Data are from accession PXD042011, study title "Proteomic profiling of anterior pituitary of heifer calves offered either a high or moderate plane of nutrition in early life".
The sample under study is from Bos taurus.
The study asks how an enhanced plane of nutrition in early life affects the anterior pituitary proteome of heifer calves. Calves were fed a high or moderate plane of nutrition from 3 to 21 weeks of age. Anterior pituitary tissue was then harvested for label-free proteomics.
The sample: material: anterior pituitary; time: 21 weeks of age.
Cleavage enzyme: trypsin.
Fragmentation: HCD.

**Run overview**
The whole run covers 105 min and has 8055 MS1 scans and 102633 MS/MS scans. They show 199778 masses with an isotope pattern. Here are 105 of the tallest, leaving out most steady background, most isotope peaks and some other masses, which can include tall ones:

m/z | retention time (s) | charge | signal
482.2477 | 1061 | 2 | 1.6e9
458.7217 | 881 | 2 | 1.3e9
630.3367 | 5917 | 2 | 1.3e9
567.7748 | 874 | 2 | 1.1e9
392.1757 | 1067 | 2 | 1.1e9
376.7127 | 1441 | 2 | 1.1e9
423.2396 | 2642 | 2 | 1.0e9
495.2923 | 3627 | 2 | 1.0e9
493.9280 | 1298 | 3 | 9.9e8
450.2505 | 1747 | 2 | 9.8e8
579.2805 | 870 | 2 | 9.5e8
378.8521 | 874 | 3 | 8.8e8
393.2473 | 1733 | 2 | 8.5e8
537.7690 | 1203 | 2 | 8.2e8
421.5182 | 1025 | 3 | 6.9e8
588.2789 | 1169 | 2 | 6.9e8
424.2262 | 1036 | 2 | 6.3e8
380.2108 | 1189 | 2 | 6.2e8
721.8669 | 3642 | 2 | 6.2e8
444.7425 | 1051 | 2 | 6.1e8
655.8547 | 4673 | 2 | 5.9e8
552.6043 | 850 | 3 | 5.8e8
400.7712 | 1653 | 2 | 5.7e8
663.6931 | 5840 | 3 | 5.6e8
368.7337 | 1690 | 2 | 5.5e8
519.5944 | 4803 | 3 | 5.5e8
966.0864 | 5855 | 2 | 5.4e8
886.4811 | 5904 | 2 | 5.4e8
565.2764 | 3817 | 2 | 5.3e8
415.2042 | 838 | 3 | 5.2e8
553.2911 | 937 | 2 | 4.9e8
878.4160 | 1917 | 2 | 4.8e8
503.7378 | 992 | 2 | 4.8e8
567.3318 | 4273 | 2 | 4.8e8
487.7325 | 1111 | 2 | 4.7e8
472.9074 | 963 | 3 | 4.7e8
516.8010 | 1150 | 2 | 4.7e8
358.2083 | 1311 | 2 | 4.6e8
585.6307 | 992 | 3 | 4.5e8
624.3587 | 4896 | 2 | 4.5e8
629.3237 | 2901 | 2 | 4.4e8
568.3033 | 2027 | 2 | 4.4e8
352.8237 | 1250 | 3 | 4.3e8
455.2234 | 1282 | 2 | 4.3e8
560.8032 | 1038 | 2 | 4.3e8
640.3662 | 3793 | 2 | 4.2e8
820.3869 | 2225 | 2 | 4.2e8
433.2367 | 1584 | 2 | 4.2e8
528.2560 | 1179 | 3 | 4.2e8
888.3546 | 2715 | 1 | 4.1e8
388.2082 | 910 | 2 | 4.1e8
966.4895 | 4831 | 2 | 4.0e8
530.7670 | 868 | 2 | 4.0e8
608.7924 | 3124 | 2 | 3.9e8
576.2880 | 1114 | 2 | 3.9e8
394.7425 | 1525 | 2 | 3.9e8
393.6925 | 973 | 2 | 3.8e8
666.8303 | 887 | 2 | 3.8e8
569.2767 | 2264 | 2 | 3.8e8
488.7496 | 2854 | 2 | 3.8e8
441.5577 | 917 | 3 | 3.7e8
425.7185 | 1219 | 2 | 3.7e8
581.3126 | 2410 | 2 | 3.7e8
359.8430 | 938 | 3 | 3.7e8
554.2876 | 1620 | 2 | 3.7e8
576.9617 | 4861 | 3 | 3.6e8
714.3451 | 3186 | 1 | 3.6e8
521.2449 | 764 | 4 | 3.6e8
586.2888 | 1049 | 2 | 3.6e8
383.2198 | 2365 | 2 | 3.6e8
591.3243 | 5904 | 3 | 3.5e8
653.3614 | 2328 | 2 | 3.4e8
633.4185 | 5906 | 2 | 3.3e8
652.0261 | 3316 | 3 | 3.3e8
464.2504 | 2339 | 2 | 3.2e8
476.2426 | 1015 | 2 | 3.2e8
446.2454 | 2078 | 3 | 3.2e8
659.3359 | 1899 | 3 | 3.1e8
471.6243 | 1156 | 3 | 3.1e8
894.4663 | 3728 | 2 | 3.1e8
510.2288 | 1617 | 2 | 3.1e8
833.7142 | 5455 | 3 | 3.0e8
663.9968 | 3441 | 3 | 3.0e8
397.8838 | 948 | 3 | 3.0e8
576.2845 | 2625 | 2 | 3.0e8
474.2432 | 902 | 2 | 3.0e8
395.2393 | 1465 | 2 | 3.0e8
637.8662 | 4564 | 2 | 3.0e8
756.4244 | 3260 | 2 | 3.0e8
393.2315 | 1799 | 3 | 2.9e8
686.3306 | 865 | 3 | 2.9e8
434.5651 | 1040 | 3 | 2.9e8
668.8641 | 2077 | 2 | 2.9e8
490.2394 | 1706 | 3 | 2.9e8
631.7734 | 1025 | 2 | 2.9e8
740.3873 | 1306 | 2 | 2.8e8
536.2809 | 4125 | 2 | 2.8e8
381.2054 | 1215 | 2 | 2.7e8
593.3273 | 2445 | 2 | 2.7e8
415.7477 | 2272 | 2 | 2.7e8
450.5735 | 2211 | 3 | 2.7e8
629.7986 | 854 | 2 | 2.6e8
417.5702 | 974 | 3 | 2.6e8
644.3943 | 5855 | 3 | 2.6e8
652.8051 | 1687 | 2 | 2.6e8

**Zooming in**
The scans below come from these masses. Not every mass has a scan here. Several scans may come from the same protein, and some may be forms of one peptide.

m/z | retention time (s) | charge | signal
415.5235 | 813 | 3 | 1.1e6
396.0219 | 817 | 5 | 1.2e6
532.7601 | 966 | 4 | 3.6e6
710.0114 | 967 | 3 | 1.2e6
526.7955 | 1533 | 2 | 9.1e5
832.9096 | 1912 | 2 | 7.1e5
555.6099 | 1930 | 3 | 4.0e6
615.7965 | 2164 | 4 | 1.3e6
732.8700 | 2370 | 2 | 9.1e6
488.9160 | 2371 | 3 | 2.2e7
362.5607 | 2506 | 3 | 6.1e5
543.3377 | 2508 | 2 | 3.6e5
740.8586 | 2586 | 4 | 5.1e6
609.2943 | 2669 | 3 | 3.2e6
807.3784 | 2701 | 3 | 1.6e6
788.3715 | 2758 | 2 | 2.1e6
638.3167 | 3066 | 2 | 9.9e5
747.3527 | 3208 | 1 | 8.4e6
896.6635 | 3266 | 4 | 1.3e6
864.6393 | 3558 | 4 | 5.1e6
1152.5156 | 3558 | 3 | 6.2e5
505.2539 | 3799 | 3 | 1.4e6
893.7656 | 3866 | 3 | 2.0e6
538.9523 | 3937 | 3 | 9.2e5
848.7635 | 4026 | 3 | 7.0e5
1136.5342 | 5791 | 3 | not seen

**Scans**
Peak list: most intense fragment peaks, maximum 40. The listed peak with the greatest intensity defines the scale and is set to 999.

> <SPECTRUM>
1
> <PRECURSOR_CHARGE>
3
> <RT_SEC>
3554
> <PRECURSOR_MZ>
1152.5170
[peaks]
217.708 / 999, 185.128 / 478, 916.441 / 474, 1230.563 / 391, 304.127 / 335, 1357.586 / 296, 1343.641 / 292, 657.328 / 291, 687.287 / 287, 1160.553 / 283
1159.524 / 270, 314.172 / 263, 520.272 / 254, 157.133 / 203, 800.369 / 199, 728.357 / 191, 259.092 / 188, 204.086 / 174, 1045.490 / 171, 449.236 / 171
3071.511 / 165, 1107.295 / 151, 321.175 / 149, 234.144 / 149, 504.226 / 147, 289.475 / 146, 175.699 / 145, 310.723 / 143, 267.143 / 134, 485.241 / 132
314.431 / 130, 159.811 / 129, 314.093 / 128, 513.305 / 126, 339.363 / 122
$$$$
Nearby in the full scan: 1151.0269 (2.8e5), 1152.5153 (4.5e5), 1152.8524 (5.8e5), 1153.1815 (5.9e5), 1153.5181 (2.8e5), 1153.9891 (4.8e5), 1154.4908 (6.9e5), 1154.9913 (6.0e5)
Peak identities: 234.144 (y2 +SK), 321.175 (y3 +S), 449.236 (y4 +Q), 520.272 (y5 +A), 657.328 (y6 +H), 728.357 (y7 +A), 916.441 (y9 +ST), 1045.490 (y10 +E), 1159.524 (y11 +N), 1230.563 (y12 +A), 1343.641 (y13 +L), 185.128 (b2 +LA), 314.172 (b3 +E), 687.287 (b6 +EED), 800.369 (b7 +L), 1357.586 (b12), 157.133 (a2), 259.092 (internal EE)
Top candidate: LAEEEDLFDSAHPEEGDLDLANESTAHAQSSK
Confidence in the match: 99%
Other possibilities: none in contention

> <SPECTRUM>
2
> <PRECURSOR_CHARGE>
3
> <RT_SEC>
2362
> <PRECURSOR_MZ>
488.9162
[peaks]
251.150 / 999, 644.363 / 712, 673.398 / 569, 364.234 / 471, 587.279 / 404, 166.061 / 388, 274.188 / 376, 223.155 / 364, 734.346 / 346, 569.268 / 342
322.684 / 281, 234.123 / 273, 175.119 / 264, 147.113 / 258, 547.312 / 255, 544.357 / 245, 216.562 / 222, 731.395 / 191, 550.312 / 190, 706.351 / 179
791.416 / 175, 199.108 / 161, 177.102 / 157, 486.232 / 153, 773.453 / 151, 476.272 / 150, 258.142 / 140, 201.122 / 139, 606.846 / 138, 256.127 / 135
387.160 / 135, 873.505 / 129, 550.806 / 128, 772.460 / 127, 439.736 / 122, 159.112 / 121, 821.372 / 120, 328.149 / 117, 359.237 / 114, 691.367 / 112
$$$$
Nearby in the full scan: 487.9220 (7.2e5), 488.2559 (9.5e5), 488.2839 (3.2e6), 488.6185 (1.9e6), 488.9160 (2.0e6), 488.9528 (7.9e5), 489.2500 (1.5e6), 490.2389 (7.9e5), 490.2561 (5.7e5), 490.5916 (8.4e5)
Peak identities: 147.113 (y1 +K), 476.272 (y4 +SIE), 547.312 (y5 +A), 644.363 (y6 +P), 322.684 (y6²⁺), 731.395 (y7 +S), 439.736 (y8²⁺ +F), 387.160 (b3 +DRD), 486.232 (b4 +V), 587.279 (b5 +T), 734.346 (b6 +F), 821.372 (b7 +S), 258.142 (y2-H2O), 569.268 (b5-H2O), 706.351 (a6), 256.127 (internal SPA)
Top candidate: DRDVTFSPASIEK
Confidence in the match: 99%
Other possibilities: none in contention

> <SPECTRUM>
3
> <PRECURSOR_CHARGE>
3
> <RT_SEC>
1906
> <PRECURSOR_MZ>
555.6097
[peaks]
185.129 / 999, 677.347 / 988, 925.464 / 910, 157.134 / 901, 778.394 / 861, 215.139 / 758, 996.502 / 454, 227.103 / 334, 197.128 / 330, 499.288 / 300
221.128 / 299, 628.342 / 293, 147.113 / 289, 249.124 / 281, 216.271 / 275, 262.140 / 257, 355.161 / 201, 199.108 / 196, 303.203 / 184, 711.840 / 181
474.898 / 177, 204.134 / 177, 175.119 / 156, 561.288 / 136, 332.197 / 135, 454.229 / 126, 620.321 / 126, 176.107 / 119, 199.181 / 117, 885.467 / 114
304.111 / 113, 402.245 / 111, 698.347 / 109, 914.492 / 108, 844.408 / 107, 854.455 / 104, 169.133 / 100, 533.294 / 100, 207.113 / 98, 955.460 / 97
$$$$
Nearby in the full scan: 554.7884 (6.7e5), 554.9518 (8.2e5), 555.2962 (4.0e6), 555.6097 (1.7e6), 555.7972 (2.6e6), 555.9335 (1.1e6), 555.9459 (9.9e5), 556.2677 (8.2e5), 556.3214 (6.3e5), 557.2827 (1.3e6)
Peak identities: 147.113 (y1 +K), 262.140 (y2 +D), 561.288 (y5 +AVE), 698.347 (y6 +H), 711.840 (y12²⁺), 474.898 (y12³⁺), 215.139 (a2)
Top candidate: ELPEQLQEHAVEDK
Confidence in the match: 90%
Other possibilities: none in contention

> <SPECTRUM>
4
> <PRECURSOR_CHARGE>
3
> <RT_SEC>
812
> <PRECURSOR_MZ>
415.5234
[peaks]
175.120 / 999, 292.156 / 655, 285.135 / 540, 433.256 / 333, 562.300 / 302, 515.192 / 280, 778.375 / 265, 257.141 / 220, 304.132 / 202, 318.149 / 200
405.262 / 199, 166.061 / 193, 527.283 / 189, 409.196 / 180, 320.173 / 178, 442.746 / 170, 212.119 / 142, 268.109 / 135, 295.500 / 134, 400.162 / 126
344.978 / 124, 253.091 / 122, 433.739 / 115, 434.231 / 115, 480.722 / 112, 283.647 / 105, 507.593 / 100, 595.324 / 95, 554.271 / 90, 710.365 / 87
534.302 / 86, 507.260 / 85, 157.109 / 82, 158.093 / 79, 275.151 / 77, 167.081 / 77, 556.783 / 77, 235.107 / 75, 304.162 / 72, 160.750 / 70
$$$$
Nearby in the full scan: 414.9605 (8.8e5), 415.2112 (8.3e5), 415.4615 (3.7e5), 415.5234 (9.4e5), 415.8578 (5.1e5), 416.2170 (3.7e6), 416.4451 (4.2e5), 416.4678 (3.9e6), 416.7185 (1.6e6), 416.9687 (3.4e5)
Peak identities: 175.120 (y1 +R), 292.156 (y4²⁺ +HRD), 480.722 (y7²⁺ +DFD), 285.135 (b2 +FH), 400.162 (b3 +D), 157.109 (y1-H2O), 158.093 (y1-NH3), 283.647 (y4-NH3²⁺), 257.141 (a2), 409.196 (internal DHR), 515.192 (internal HDFD)
Top candidate: FHDFDHRDR
Confidence in the match: 95%
Other possibilities: none in contention

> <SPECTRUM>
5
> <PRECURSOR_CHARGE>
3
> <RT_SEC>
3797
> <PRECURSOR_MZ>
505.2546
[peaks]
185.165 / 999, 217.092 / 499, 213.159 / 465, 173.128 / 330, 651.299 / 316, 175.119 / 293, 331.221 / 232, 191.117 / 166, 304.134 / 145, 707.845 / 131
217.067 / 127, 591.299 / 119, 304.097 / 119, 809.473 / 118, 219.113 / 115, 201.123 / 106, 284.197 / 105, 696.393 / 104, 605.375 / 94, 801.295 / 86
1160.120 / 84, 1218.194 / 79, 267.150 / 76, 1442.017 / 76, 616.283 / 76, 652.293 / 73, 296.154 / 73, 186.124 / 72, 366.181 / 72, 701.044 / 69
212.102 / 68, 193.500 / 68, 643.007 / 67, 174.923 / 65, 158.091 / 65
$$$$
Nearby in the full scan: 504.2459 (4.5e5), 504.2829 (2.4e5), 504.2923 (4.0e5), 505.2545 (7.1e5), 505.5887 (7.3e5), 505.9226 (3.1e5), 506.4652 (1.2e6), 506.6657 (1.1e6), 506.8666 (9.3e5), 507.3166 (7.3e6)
Peak identities: 175.119 (y1 +R), 331.221 (y2 +R), 591.299 (y4 +ME), 296.154 (y4²⁺), 651.299 (y10²⁺), 707.845 (y11²⁺ +L), 213.159 (b2 +VL), 284.197 (b3 +A), 158.091 (y1-NH3), 185.165 (a2), 191.117 (internal AF-CO), 219.113 (internal AF), 366.181 (internal AFF)
Top candidate: VLAFFETDMERR
Confidence in the match: 99%
Other possibilities: none in contention

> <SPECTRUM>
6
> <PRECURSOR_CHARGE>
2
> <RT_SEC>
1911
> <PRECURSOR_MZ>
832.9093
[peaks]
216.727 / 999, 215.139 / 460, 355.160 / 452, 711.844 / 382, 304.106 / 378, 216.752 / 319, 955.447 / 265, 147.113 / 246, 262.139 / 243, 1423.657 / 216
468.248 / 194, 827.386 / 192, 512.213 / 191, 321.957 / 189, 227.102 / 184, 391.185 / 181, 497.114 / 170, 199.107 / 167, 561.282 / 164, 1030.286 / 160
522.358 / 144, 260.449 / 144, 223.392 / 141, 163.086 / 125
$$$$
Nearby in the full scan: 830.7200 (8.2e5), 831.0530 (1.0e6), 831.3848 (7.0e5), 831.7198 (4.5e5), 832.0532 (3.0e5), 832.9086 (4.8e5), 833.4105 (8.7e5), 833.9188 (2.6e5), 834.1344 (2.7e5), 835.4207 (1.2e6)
The same neutral mass as scan 3, in a different charge state and at about the same time. Shared peaks include that scan's y1, y2, y5 and y12²⁺.
Peak identities: 147.113 (y1 +K), 262.139 (y2 +D), 391.185 (y3 +E), 561.282 (y5 +AV), 827.386 (y7 +EH), 955.447 (y8 +Q), 711.844 (y12²⁺), 215.139 (a2), 355.160 (internal PEQ)
Top candidate: ELPEQLQEHAVEDK
Confidence in the match: 99%
Other possibilities: none in contention

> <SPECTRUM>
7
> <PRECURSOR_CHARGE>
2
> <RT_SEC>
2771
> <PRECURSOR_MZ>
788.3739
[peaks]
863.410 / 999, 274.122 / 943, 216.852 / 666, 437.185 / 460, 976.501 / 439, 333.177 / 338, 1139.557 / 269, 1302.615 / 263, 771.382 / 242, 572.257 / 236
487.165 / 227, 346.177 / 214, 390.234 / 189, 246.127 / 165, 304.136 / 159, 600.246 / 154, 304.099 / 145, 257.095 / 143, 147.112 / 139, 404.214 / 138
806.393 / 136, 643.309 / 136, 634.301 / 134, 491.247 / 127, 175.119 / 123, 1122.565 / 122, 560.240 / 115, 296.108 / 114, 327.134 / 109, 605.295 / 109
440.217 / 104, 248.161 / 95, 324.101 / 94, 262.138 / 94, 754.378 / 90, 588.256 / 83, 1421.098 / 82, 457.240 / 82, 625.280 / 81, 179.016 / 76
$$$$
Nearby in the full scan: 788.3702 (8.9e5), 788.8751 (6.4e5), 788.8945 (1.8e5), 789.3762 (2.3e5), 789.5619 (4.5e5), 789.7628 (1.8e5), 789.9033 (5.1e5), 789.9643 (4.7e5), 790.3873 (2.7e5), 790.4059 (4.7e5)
Peak identities: 147.112 (y1 +K), 248.161 (y2 +T), 390.234 (y4 +AA), 634.301 (y6 +ED), 806.393 (y8 +AT), 863.410 (y9 +G), 976.501 (y10 +I), 1139.557 (y11 +Y), 1302.615 (y12 +Y), 274.122 (b2 +LC[Carbamidomethyl]), 437.185 (b3 +Y), 600.246 (b4 +Y), 643.309 (y12-NH3²⁺), 246.127 (a2), 572.257 (a4), 296.108 (internal C[Carbamidomethyl]Y-CO), 324.101 (internal C[Carbamidomethyl]Y), 327.134 (internal YY), 440.217 (internal YYI), 487.165 (internal C[Carbamidomethyl]YY)
Top candidate: LC[Carbamidomethyl]YYIGATEDAATK
Confidence in the match: 99%
Other possibilities: none in contention

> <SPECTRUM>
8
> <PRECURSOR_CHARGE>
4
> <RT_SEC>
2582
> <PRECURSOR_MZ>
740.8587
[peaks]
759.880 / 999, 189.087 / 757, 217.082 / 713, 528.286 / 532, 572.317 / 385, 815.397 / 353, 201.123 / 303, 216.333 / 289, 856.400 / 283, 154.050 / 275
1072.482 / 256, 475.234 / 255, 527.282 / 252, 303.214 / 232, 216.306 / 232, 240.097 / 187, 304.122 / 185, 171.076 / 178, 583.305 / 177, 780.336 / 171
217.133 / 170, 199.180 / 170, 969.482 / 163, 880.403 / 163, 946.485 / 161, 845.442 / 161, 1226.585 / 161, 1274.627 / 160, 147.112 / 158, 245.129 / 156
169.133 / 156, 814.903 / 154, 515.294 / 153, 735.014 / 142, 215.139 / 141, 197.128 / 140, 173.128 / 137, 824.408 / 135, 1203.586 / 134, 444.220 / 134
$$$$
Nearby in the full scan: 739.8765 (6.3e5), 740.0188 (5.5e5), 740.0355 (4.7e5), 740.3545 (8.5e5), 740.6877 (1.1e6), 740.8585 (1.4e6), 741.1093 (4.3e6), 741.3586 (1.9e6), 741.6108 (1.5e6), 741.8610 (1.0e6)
Peak identities: 147.112 (y1 +K), 303.214 (y2 +R), 515.294 (y4 +PD), 572.317 (y5 +G), 845.442 (y8 +SSV), 946.485 (y9 +T), 1203.586 (y11 +QE), 1274.627 (y12 +A), 759.880 (y14²⁺ +PF), 217.082 (b2 +SE), 856.400 (b8), 1072.482 (b10 +SE), 814.903 (y15-H2O²⁺), 815.397 (y15-NH3²⁺), 189.087 (a2), 169.133 (internal PV-CO), 197.128 (internal PV), 217.133 (internal PF-CO), 245.129 (internal PF), 444.220 (internal QPFA), 583.305 (internal PVKEE)
Top candidate: SEPVKEEGSELEQPFAQETSSVGPDRK
Confidence in the match: 90%
Other possibilities: none in contention

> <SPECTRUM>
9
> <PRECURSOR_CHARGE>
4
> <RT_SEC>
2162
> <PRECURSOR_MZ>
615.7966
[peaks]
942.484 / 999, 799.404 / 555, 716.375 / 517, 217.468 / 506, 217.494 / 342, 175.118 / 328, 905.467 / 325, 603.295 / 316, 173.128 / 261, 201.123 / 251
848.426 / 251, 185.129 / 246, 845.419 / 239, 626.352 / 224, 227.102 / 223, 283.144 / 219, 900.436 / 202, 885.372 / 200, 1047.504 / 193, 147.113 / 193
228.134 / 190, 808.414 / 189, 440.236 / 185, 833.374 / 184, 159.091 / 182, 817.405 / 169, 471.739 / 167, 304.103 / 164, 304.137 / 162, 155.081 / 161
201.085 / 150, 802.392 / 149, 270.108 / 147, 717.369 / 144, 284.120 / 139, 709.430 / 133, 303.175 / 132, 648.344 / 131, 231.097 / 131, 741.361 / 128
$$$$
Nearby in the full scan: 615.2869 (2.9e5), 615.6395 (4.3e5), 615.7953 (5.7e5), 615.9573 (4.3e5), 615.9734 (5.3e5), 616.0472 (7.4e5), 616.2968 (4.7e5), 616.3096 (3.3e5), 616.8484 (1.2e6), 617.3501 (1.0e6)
Peak identities: 175.118 (y1 +R), 303.175 (y2 +Q), 440.236 (y3 +H), 603.295 (y4 +Y), 716.375 (y5 +L), 845.419 (y6 +E), 942.484 (y7 +P), 471.739 (y7²⁺), 817.405 (b7), 1047.504 (b9 +TE), 228.134 (b4-NH3²⁺), 799.404 (b7-H2O), 900.436 (b8-H2O), 201.085 (internal EA), 227.102 (internal PE), 231.097 (internal TE)
Top candidate: IRTTEDTTEAEGDVPELYHQR
Confidence in the match: 90%
Other possibilities: none in contention

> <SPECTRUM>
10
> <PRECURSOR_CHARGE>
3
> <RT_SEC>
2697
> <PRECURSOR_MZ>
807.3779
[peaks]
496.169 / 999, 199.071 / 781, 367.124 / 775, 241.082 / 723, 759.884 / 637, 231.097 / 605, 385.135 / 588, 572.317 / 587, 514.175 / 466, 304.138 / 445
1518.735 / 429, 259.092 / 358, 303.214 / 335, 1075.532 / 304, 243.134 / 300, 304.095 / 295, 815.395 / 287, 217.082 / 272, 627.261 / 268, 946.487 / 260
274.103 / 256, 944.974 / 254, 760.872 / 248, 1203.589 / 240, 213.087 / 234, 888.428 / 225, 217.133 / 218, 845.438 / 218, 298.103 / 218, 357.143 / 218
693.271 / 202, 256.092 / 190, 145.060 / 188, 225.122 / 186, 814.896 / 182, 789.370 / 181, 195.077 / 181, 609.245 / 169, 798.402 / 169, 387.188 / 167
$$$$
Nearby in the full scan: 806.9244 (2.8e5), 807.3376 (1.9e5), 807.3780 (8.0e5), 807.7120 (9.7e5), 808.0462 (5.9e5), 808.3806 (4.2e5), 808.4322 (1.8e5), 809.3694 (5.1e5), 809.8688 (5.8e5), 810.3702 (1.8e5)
Against scan 8, this peptide measures about 540.29 Da lighter. Shared peaks include that scan's y2, y5, y8, y9, y11 and y14²⁺.
Peak identities: 303.214 (y2 +RK), 572.317 (y5 +GPD), 845.438 (y8 +SSV), 946.487 (y9 +T), 1075.532 (y10 +E), 1203.589 (y11 +Q), 1518.735 (y14 +PFA), 759.884 (y14²⁺), 888.428 (y16²⁺ +EQ), 944.974 (y17²⁺ +L), 259.092 (b2 +EE), 814.896 (y15-H2O²⁺), 815.395 (y15-NH3²⁺), 241.082 (b2-H2O), 298.103 (b3-H2O), 385.135 (b4-H2O), 514.175 (b5-H2O), 627.261 (b6-H2O), 231.097 (a2), 145.060 (internal GS), 199.071 (internal SE-H2O), 213.087 (internal PD), 217.082 (internal SE), 225.122 (internal EL-H2O), 243.134 (internal EL), 256.092 (internal EGS-H2O), 274.103 (internal EGS), 387.188 (internal GSEL)
Top candidate: EEGSELEQPFAQETSSVGPDRK
Confidence in the match: 90%
Other possibilities: none in contention

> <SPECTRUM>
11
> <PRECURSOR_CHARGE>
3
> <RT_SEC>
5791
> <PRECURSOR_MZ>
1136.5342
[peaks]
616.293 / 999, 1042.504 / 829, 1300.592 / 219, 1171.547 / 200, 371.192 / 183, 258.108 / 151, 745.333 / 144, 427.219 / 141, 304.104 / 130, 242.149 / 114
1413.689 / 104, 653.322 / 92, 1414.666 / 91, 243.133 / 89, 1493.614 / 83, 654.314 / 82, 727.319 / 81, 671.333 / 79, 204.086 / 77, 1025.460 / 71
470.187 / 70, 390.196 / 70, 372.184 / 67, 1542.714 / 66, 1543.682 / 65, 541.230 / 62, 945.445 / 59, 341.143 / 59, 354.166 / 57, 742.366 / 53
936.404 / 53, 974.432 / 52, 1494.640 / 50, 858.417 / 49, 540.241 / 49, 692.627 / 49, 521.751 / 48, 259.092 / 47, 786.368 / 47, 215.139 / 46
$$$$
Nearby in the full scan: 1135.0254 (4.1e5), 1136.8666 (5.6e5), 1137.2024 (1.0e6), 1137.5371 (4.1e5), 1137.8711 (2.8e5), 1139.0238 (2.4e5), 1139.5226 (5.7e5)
Peak identities: 390.196 (y3 +NEK), 616.293 (y5 +PE), 745.333 (y6 +E), 858.417 (y7 +L), 945.445 (y8 +S), 1042.504 (y9 +P), 521.751 (y9²⁺), 1171.547 (y10 +E), 1300.592 (y11 +E), 1413.689 (y12 +I), 1542.714 (y13 +E), 671.333 (b6), 786.368 (b7 +D), 974.432 (b9 +TS), 372.184 (y3-H2O), 727.319 (y6-H2O), 1025.460 (y9-NH3), 540.241 (b5-H2O), 541.230 (b5-NH3), 653.322 (b6-H2O), 654.314 (b6-NH3), 1493.614 (b14-H2O), 1494.640 (b14-NH3), 215.139 (internal TI), 242.149 (internal LQ), 243.133 (internal EI), 258.108 (internal QE), 259.092 (internal EE), 341.143 (internal PEN), 371.192 (internal LQE), 427.219 (internal EPSL), 470.187 (internal EPEN)
Top candidate: ESINNLDTSSSDFTILQEIEEPSLEPENEK
Confidence in the match: 90%
Other possibilities: none in contention

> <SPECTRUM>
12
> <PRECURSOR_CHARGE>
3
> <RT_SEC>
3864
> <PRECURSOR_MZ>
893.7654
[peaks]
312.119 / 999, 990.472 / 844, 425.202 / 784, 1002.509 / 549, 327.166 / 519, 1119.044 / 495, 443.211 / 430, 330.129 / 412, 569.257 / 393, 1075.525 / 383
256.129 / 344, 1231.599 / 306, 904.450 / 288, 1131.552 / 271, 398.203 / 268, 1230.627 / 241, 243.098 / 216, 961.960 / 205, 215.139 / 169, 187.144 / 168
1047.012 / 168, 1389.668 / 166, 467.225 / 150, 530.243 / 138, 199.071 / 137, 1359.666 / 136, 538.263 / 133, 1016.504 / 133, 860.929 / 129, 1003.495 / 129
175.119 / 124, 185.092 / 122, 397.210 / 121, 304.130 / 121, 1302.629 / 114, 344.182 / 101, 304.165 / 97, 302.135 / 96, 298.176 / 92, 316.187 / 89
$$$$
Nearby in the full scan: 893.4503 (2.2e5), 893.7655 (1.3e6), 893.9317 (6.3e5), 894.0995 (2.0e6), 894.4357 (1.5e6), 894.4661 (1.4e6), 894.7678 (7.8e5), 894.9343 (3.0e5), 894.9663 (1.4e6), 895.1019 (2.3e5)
Peak identities: 175.119 (y1 +R), 860.929 (y19²⁺), 904.450 (y20²⁺ +S), 961.960 (y21²⁺ +D), 990.472 (y22²⁺ +G), 1047.012 (y23²⁺ +L), 1075.525 (y24²⁺ +G), 1119.044 (y25²⁺ +S), 243.098 (b2 +[Acetyl]-AE), 330.129 (b3 +S), 443.211 (b4 +L), 530.243 (b5 +S), 312.119 (b3-H2O), 425.202 (b4-H2O), 569.257 (b6-H2O), 302.135 (a3)
Top candidate: [Acetyl]-AESLSGLGDSGAAGAAALSSASSETGTRR
Confidence in the match: 90%
Other possibilities: none in contention
Apparently also in the isolation window: TITLEVEPSDTIENVK/2 at m/z 894.47, with 215.139 (b2), 316.187 (b3), 1002.509 (y9), 1131.552 (y10), 1230.627 (y11), 1359.666 (y12)

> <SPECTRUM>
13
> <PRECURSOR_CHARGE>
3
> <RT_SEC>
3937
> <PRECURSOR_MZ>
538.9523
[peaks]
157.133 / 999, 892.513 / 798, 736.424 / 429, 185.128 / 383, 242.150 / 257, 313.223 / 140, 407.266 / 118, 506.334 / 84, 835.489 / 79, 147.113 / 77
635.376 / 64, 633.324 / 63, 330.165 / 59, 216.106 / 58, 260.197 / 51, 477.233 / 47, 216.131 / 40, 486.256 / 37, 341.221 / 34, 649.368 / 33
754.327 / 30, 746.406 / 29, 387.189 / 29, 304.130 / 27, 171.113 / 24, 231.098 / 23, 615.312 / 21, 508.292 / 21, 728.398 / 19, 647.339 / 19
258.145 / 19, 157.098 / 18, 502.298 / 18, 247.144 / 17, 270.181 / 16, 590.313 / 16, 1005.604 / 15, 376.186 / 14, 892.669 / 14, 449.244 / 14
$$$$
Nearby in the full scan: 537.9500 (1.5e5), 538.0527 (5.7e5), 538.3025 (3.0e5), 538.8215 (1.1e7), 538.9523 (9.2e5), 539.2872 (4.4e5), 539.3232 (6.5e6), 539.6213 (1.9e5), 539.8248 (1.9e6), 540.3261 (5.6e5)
Peak identities: 147.113 (y1 +K), 502.298 (y5), 649.368 (y6 +F), 754.327 (b7)
Top candidate: HC[Carbamidomethyl]LSAANVIFGQIGK
Confidence in the match: 90%
Other possibilities: none in contention

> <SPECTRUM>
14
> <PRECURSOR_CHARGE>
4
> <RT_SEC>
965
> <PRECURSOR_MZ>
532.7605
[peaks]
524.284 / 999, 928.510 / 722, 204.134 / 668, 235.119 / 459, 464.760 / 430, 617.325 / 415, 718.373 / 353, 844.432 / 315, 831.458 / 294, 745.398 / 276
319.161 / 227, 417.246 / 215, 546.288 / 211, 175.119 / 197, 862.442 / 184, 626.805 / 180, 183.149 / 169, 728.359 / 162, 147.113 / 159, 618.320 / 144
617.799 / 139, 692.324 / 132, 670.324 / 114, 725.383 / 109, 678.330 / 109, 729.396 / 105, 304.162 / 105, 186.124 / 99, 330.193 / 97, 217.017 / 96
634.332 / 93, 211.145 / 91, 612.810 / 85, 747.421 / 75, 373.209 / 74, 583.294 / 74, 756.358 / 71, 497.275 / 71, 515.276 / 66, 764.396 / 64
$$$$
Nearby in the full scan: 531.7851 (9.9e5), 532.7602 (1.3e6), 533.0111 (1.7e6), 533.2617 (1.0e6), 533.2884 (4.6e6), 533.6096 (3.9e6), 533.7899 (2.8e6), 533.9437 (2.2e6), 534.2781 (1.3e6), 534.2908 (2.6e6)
Peak identities: 175.119 (y1 +R), 304.162 (y2 +E), 417.246 (y3 +L), 546.288 (y4 +E), 617.325 (y5 +A), 583.294 (b9²⁺), 626.805 (b10²⁺ +S), 692.324 (b11²⁺ +M), 756.358 (b12²⁺ +Q), 728.359 (y6-NH3), 617.799 (b10-H2O²⁺)
Top candidate: LREHSEREQSMQAELER
Confidence in the match: 99%
Other possibilities: none in contention
Apparently also in the isolation window: HPITNAIDGK/2 at m/z 533.29, with 147.113 (y1), 204.134 (y2), 235.119 (b2), 319.161 (y3), 634.332 (b6), 718.373 (y7), 831.458 (y8), 862.442 (b8), 928.510 (y9)

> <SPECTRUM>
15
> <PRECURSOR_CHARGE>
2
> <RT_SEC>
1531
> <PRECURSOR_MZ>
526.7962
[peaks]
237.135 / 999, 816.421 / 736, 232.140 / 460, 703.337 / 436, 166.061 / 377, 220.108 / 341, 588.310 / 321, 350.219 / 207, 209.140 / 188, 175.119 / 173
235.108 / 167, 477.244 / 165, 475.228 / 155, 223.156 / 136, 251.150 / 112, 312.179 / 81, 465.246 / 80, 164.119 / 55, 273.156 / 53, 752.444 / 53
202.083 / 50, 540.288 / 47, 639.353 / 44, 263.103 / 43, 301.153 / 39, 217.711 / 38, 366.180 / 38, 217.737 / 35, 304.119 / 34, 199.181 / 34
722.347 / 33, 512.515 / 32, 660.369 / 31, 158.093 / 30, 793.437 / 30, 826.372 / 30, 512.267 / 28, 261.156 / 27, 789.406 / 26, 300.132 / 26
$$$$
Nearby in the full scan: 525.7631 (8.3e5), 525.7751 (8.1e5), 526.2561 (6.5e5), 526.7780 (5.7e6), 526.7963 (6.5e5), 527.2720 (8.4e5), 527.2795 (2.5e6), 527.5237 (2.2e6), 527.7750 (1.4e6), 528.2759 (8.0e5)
Peak identities: 175.119 (y1 +R), 312.179 (y2 +H), 540.288 (y4 +ID), 639.353 (y5 +V), 752.444 (y6 +L), 202.083 (b3 +SGG), 301.153 (b4 +V), 158.093 (y1-NH3), 273.156 (a4)
Top candidate: SGGVLVIDHR
Confidence in the match: 90%
Other possibilities: none in contention

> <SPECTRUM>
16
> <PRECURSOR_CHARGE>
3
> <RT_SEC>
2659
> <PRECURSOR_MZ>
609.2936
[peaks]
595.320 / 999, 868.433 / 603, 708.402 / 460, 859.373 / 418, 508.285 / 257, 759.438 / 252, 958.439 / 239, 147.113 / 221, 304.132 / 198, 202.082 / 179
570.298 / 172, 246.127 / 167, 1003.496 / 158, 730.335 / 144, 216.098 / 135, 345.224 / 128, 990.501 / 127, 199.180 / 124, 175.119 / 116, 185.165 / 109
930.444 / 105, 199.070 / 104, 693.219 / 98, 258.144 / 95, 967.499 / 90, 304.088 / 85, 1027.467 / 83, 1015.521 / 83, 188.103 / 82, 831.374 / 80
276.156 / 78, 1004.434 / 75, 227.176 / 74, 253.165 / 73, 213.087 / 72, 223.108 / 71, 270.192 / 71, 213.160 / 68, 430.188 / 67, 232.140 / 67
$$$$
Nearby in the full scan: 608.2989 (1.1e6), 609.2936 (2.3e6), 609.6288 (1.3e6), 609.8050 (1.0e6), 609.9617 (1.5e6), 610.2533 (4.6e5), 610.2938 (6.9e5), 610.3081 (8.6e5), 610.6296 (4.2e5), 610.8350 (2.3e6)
Peak identities: 175.119 (y1 +R), 232.140 (y2 +G), 345.224 (y3 +L), 508.285 (y4 +Y), 595.320 (y5 +S), 708.402 (y6 +I), 868.433 (y7 +C[Carbamidomethyl]), 967.499 (y8 +V), 270.192 (b2 +LR), 570.298 (b5 +QGD), 730.335 (b6 +C[Carbamidomethyl]), 859.373 (b7 +E), 430.188 (b7²⁺), 958.439 (b8 +V), 253.165 (b2-NH3), 831.374 (a7), 930.444 (a8)
Top candidate: LRQGDC[Carbamidomethyl]EVC[Carbamidomethyl]ISYLGR
Confidence in the match: 99%
Other possibilities: none in contention

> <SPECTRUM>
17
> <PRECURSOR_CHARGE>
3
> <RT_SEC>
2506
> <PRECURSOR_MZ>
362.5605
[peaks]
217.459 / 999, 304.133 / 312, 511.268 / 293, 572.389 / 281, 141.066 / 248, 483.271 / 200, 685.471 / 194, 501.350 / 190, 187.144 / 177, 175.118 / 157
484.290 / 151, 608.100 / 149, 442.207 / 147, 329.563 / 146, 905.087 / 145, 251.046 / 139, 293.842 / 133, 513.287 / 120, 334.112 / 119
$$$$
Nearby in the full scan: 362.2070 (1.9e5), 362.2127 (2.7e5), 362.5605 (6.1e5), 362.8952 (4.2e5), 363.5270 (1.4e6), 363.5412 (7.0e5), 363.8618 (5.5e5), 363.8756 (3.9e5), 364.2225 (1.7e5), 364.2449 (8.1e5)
Peak identities: 175.118 (y1 +R), 501.350 (y4 +VVK), 572.389 (y5 +A), 685.471 (y6 +L)
Top candidate: ADTLLAVVKR
Confidence in the match: 90%
Other possibilities: none in contention

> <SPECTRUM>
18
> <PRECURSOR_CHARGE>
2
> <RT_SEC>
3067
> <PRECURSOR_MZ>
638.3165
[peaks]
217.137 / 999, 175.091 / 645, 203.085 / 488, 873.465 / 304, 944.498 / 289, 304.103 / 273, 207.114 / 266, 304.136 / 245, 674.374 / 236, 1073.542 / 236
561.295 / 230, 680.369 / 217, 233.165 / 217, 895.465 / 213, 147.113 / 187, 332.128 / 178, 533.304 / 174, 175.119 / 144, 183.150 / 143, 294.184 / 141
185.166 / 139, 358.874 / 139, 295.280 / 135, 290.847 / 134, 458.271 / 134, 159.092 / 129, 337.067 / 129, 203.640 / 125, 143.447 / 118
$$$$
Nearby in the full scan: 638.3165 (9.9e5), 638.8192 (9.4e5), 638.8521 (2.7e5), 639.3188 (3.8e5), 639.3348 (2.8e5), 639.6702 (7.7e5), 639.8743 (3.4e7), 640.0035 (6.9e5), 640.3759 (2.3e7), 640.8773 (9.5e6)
Peak identities: 147.113 (y1 +K), 561.295 (y5), 674.374 (y6 +L), 873.465 (y8 +AQ), 944.498 (y9 +A), 1073.542 (y10 +E), 203.085 (b2 +AM), 332.128 (b3 +E), 175.091 (a2), 304.136 (a3)
Top candidate: AMEAAQLADDLK
Confidence in the match: 99%
Other possibilities: none in contention

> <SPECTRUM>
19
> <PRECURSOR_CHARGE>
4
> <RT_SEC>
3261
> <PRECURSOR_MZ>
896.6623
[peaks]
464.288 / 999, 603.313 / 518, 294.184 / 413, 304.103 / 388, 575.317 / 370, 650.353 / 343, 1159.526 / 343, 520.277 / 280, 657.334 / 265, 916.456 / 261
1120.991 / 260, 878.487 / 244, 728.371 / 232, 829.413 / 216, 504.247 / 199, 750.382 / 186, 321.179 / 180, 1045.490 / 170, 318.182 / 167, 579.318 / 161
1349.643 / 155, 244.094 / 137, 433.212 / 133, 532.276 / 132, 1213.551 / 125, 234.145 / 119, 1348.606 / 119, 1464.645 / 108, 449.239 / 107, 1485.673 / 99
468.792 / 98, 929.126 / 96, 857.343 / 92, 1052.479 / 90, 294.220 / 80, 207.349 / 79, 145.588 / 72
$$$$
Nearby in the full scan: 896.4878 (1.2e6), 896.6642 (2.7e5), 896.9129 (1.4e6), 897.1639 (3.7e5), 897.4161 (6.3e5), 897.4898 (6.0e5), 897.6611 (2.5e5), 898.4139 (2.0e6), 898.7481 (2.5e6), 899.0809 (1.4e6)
Relative to scan 1, this peptide measures about 128.09 Da heavier. Shared peaks include that scan's y3, y4, y5, y6, y7, y9, y10 and y11. Shifted by that mass: scan 1's b12 to 1485.673 (b13 here).
Peak identities: 234.145 (y2 +SK), 321.179 (y3 +S), 449.239 (y4 +Q), 520.277 (y5 +A), 657.334 (y6 +H), 728.371 (y7 +A), 829.413 (y8 +T), 916.456 (y9 +S), 1045.490 (y10 +E), 1159.526 (y11 +N), 1348.606 (b12), 1485.673 (b13 +H), 1120.991 (b20²⁺), 1213.551 (y12-NH3)
Top candidate: KLAEEEDLFDSAHPEEGDLDLANESTAHAQSSK
Confidence in the match: 90%
Other possibilities: none in contention

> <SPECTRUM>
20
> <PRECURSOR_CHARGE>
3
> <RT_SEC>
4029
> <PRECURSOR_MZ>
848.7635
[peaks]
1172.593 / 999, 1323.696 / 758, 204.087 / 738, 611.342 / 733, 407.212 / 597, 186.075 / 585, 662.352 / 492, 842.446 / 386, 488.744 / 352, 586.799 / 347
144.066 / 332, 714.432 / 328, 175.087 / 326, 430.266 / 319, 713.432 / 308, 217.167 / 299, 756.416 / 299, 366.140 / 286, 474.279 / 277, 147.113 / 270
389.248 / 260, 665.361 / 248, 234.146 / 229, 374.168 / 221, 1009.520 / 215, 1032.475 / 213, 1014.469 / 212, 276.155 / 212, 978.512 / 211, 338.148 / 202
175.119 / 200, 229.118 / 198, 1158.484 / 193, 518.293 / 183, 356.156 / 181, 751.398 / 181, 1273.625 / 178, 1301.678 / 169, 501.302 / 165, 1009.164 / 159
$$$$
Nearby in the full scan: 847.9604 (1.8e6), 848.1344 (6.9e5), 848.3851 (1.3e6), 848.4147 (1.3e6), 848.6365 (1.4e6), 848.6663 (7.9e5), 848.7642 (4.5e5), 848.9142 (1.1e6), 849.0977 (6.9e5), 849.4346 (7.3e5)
Peak identities: 147.113 (y1 +K), 234.146 (y2 +S), 501.302 (y5 +PGL), 1172.593 (y13), 586.799 (y13²⁺), 1032.475 (b9), 1273.625 (b11 +LQ), 842.446 (y9-H2O), 1014.469 (b9-H2O), 374.168 (internal TGQS)
Top candidate: AHMVTLDYTLQVPGTGQSGSPGLSK
Confidence in the match: 90%
Other possibilities: none in contention

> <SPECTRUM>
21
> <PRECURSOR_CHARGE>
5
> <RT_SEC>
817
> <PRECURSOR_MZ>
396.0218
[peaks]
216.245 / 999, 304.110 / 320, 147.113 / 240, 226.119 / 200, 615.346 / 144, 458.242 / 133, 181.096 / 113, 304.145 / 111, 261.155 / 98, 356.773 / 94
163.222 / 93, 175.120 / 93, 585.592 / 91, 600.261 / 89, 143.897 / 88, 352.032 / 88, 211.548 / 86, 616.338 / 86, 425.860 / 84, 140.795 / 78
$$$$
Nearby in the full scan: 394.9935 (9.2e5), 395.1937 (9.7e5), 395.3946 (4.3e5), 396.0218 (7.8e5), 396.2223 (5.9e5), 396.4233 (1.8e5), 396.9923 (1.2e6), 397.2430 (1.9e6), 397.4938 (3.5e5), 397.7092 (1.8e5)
Peak identities: none
Top candidate: unknown

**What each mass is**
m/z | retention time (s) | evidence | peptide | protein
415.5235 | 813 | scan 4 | FHDFDHRDR | SAFB
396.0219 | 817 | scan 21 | no label | -
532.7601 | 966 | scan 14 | LREHSEREQSMQAELER | SAFB
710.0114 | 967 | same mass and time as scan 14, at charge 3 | LREHSEREQSMQAELER | SAFB
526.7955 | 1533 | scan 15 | SGGVLVIDHR | GNMT
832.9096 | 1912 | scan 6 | ELPEQLQEHAVEDK | SAFB
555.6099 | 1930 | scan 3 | ELPEQLQEHAVEDK | SAFB
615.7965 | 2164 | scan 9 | IRTTEDTTEAEGDVPELYHQR | KIFBP
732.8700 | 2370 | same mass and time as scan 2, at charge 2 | DRDVTFSPASIEK | MANF
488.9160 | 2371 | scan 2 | DRDVTFSPASIEK | MANF
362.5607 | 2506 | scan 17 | ADTLLAVVKR | SAFB
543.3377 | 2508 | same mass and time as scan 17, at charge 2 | ADTLLAVVKR | SAFB
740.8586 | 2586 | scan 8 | SEPVKEEGSELEQPFAQETSSVGPDRK | SAFB
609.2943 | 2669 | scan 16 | LRQGDC[Carbamidomethyl]EVC[Carbamidomethyl]ISYLGR | MANF
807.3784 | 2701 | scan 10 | EEGSELEQPFAQETSSVGPDRK | SAFB
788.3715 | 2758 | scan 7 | LC[Carbamidomethyl]YYIGATEDAATK | MANF
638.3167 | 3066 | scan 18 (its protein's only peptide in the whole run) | AMEAAQLADDLK | RNF20 (rests on one peptide)
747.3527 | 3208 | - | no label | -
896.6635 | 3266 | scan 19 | KLAEEEDLFDSAHPEEGDLDLANESTAHAQSSK | SAFB
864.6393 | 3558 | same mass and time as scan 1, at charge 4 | LAEEEDLFDSAHPEEGDLDLANESTAHAQSSK | SAFB
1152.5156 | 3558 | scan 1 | LAEEEDLFDSAHPEEGDLDLANESTAHAQSSK | SAFB
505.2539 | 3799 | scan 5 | VLAFFETDMERR | KIFBP
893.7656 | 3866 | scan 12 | [Acetyl]-AESLSGLGDSGAAGAAALSSASSETGTRR | SAFB
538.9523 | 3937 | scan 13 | HC[Carbamidomethyl]LSAANVIFGQIGK | KIFBP
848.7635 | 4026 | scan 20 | AHMVTLDYTLQVPGTGQSGSPGLSK | GNMT
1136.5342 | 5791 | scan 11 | ESINNLDTSSSDFTILQEIEEPSLEPENEK | SAFB

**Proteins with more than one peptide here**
- Scans 1, 3, 4, 6, 8, 10, 11, 12, 14, 17 and 19: 10 peptides of Scaffold attachment factor B (SAFB, A0AAF6DM79). These scans cover residues 60-88, 231-274, 285-353, 680-696 and 803-811 of its 961 residues.
- Scans 2, 7 and 16: 3 peptides of Mesencephalic astrocyte-derived neurotrophic factor (MANF, P80513). These scans cover residues 22-36, 43-55 and 71-84 of its 179 residues.
- Scans 5, 9 and 13: 3 peptides of KIF-binding protein (KIFBP, Q3SYS9). These scans cover residues 271-306 and 432-443 of its 621 residues.
- Scans 15 and 20: 2 peptides of Glycine N-methyltransferase (GNMT, A0ABI0P0W8). These scans cover residues 186-195 and 233-257 of its 312 residues.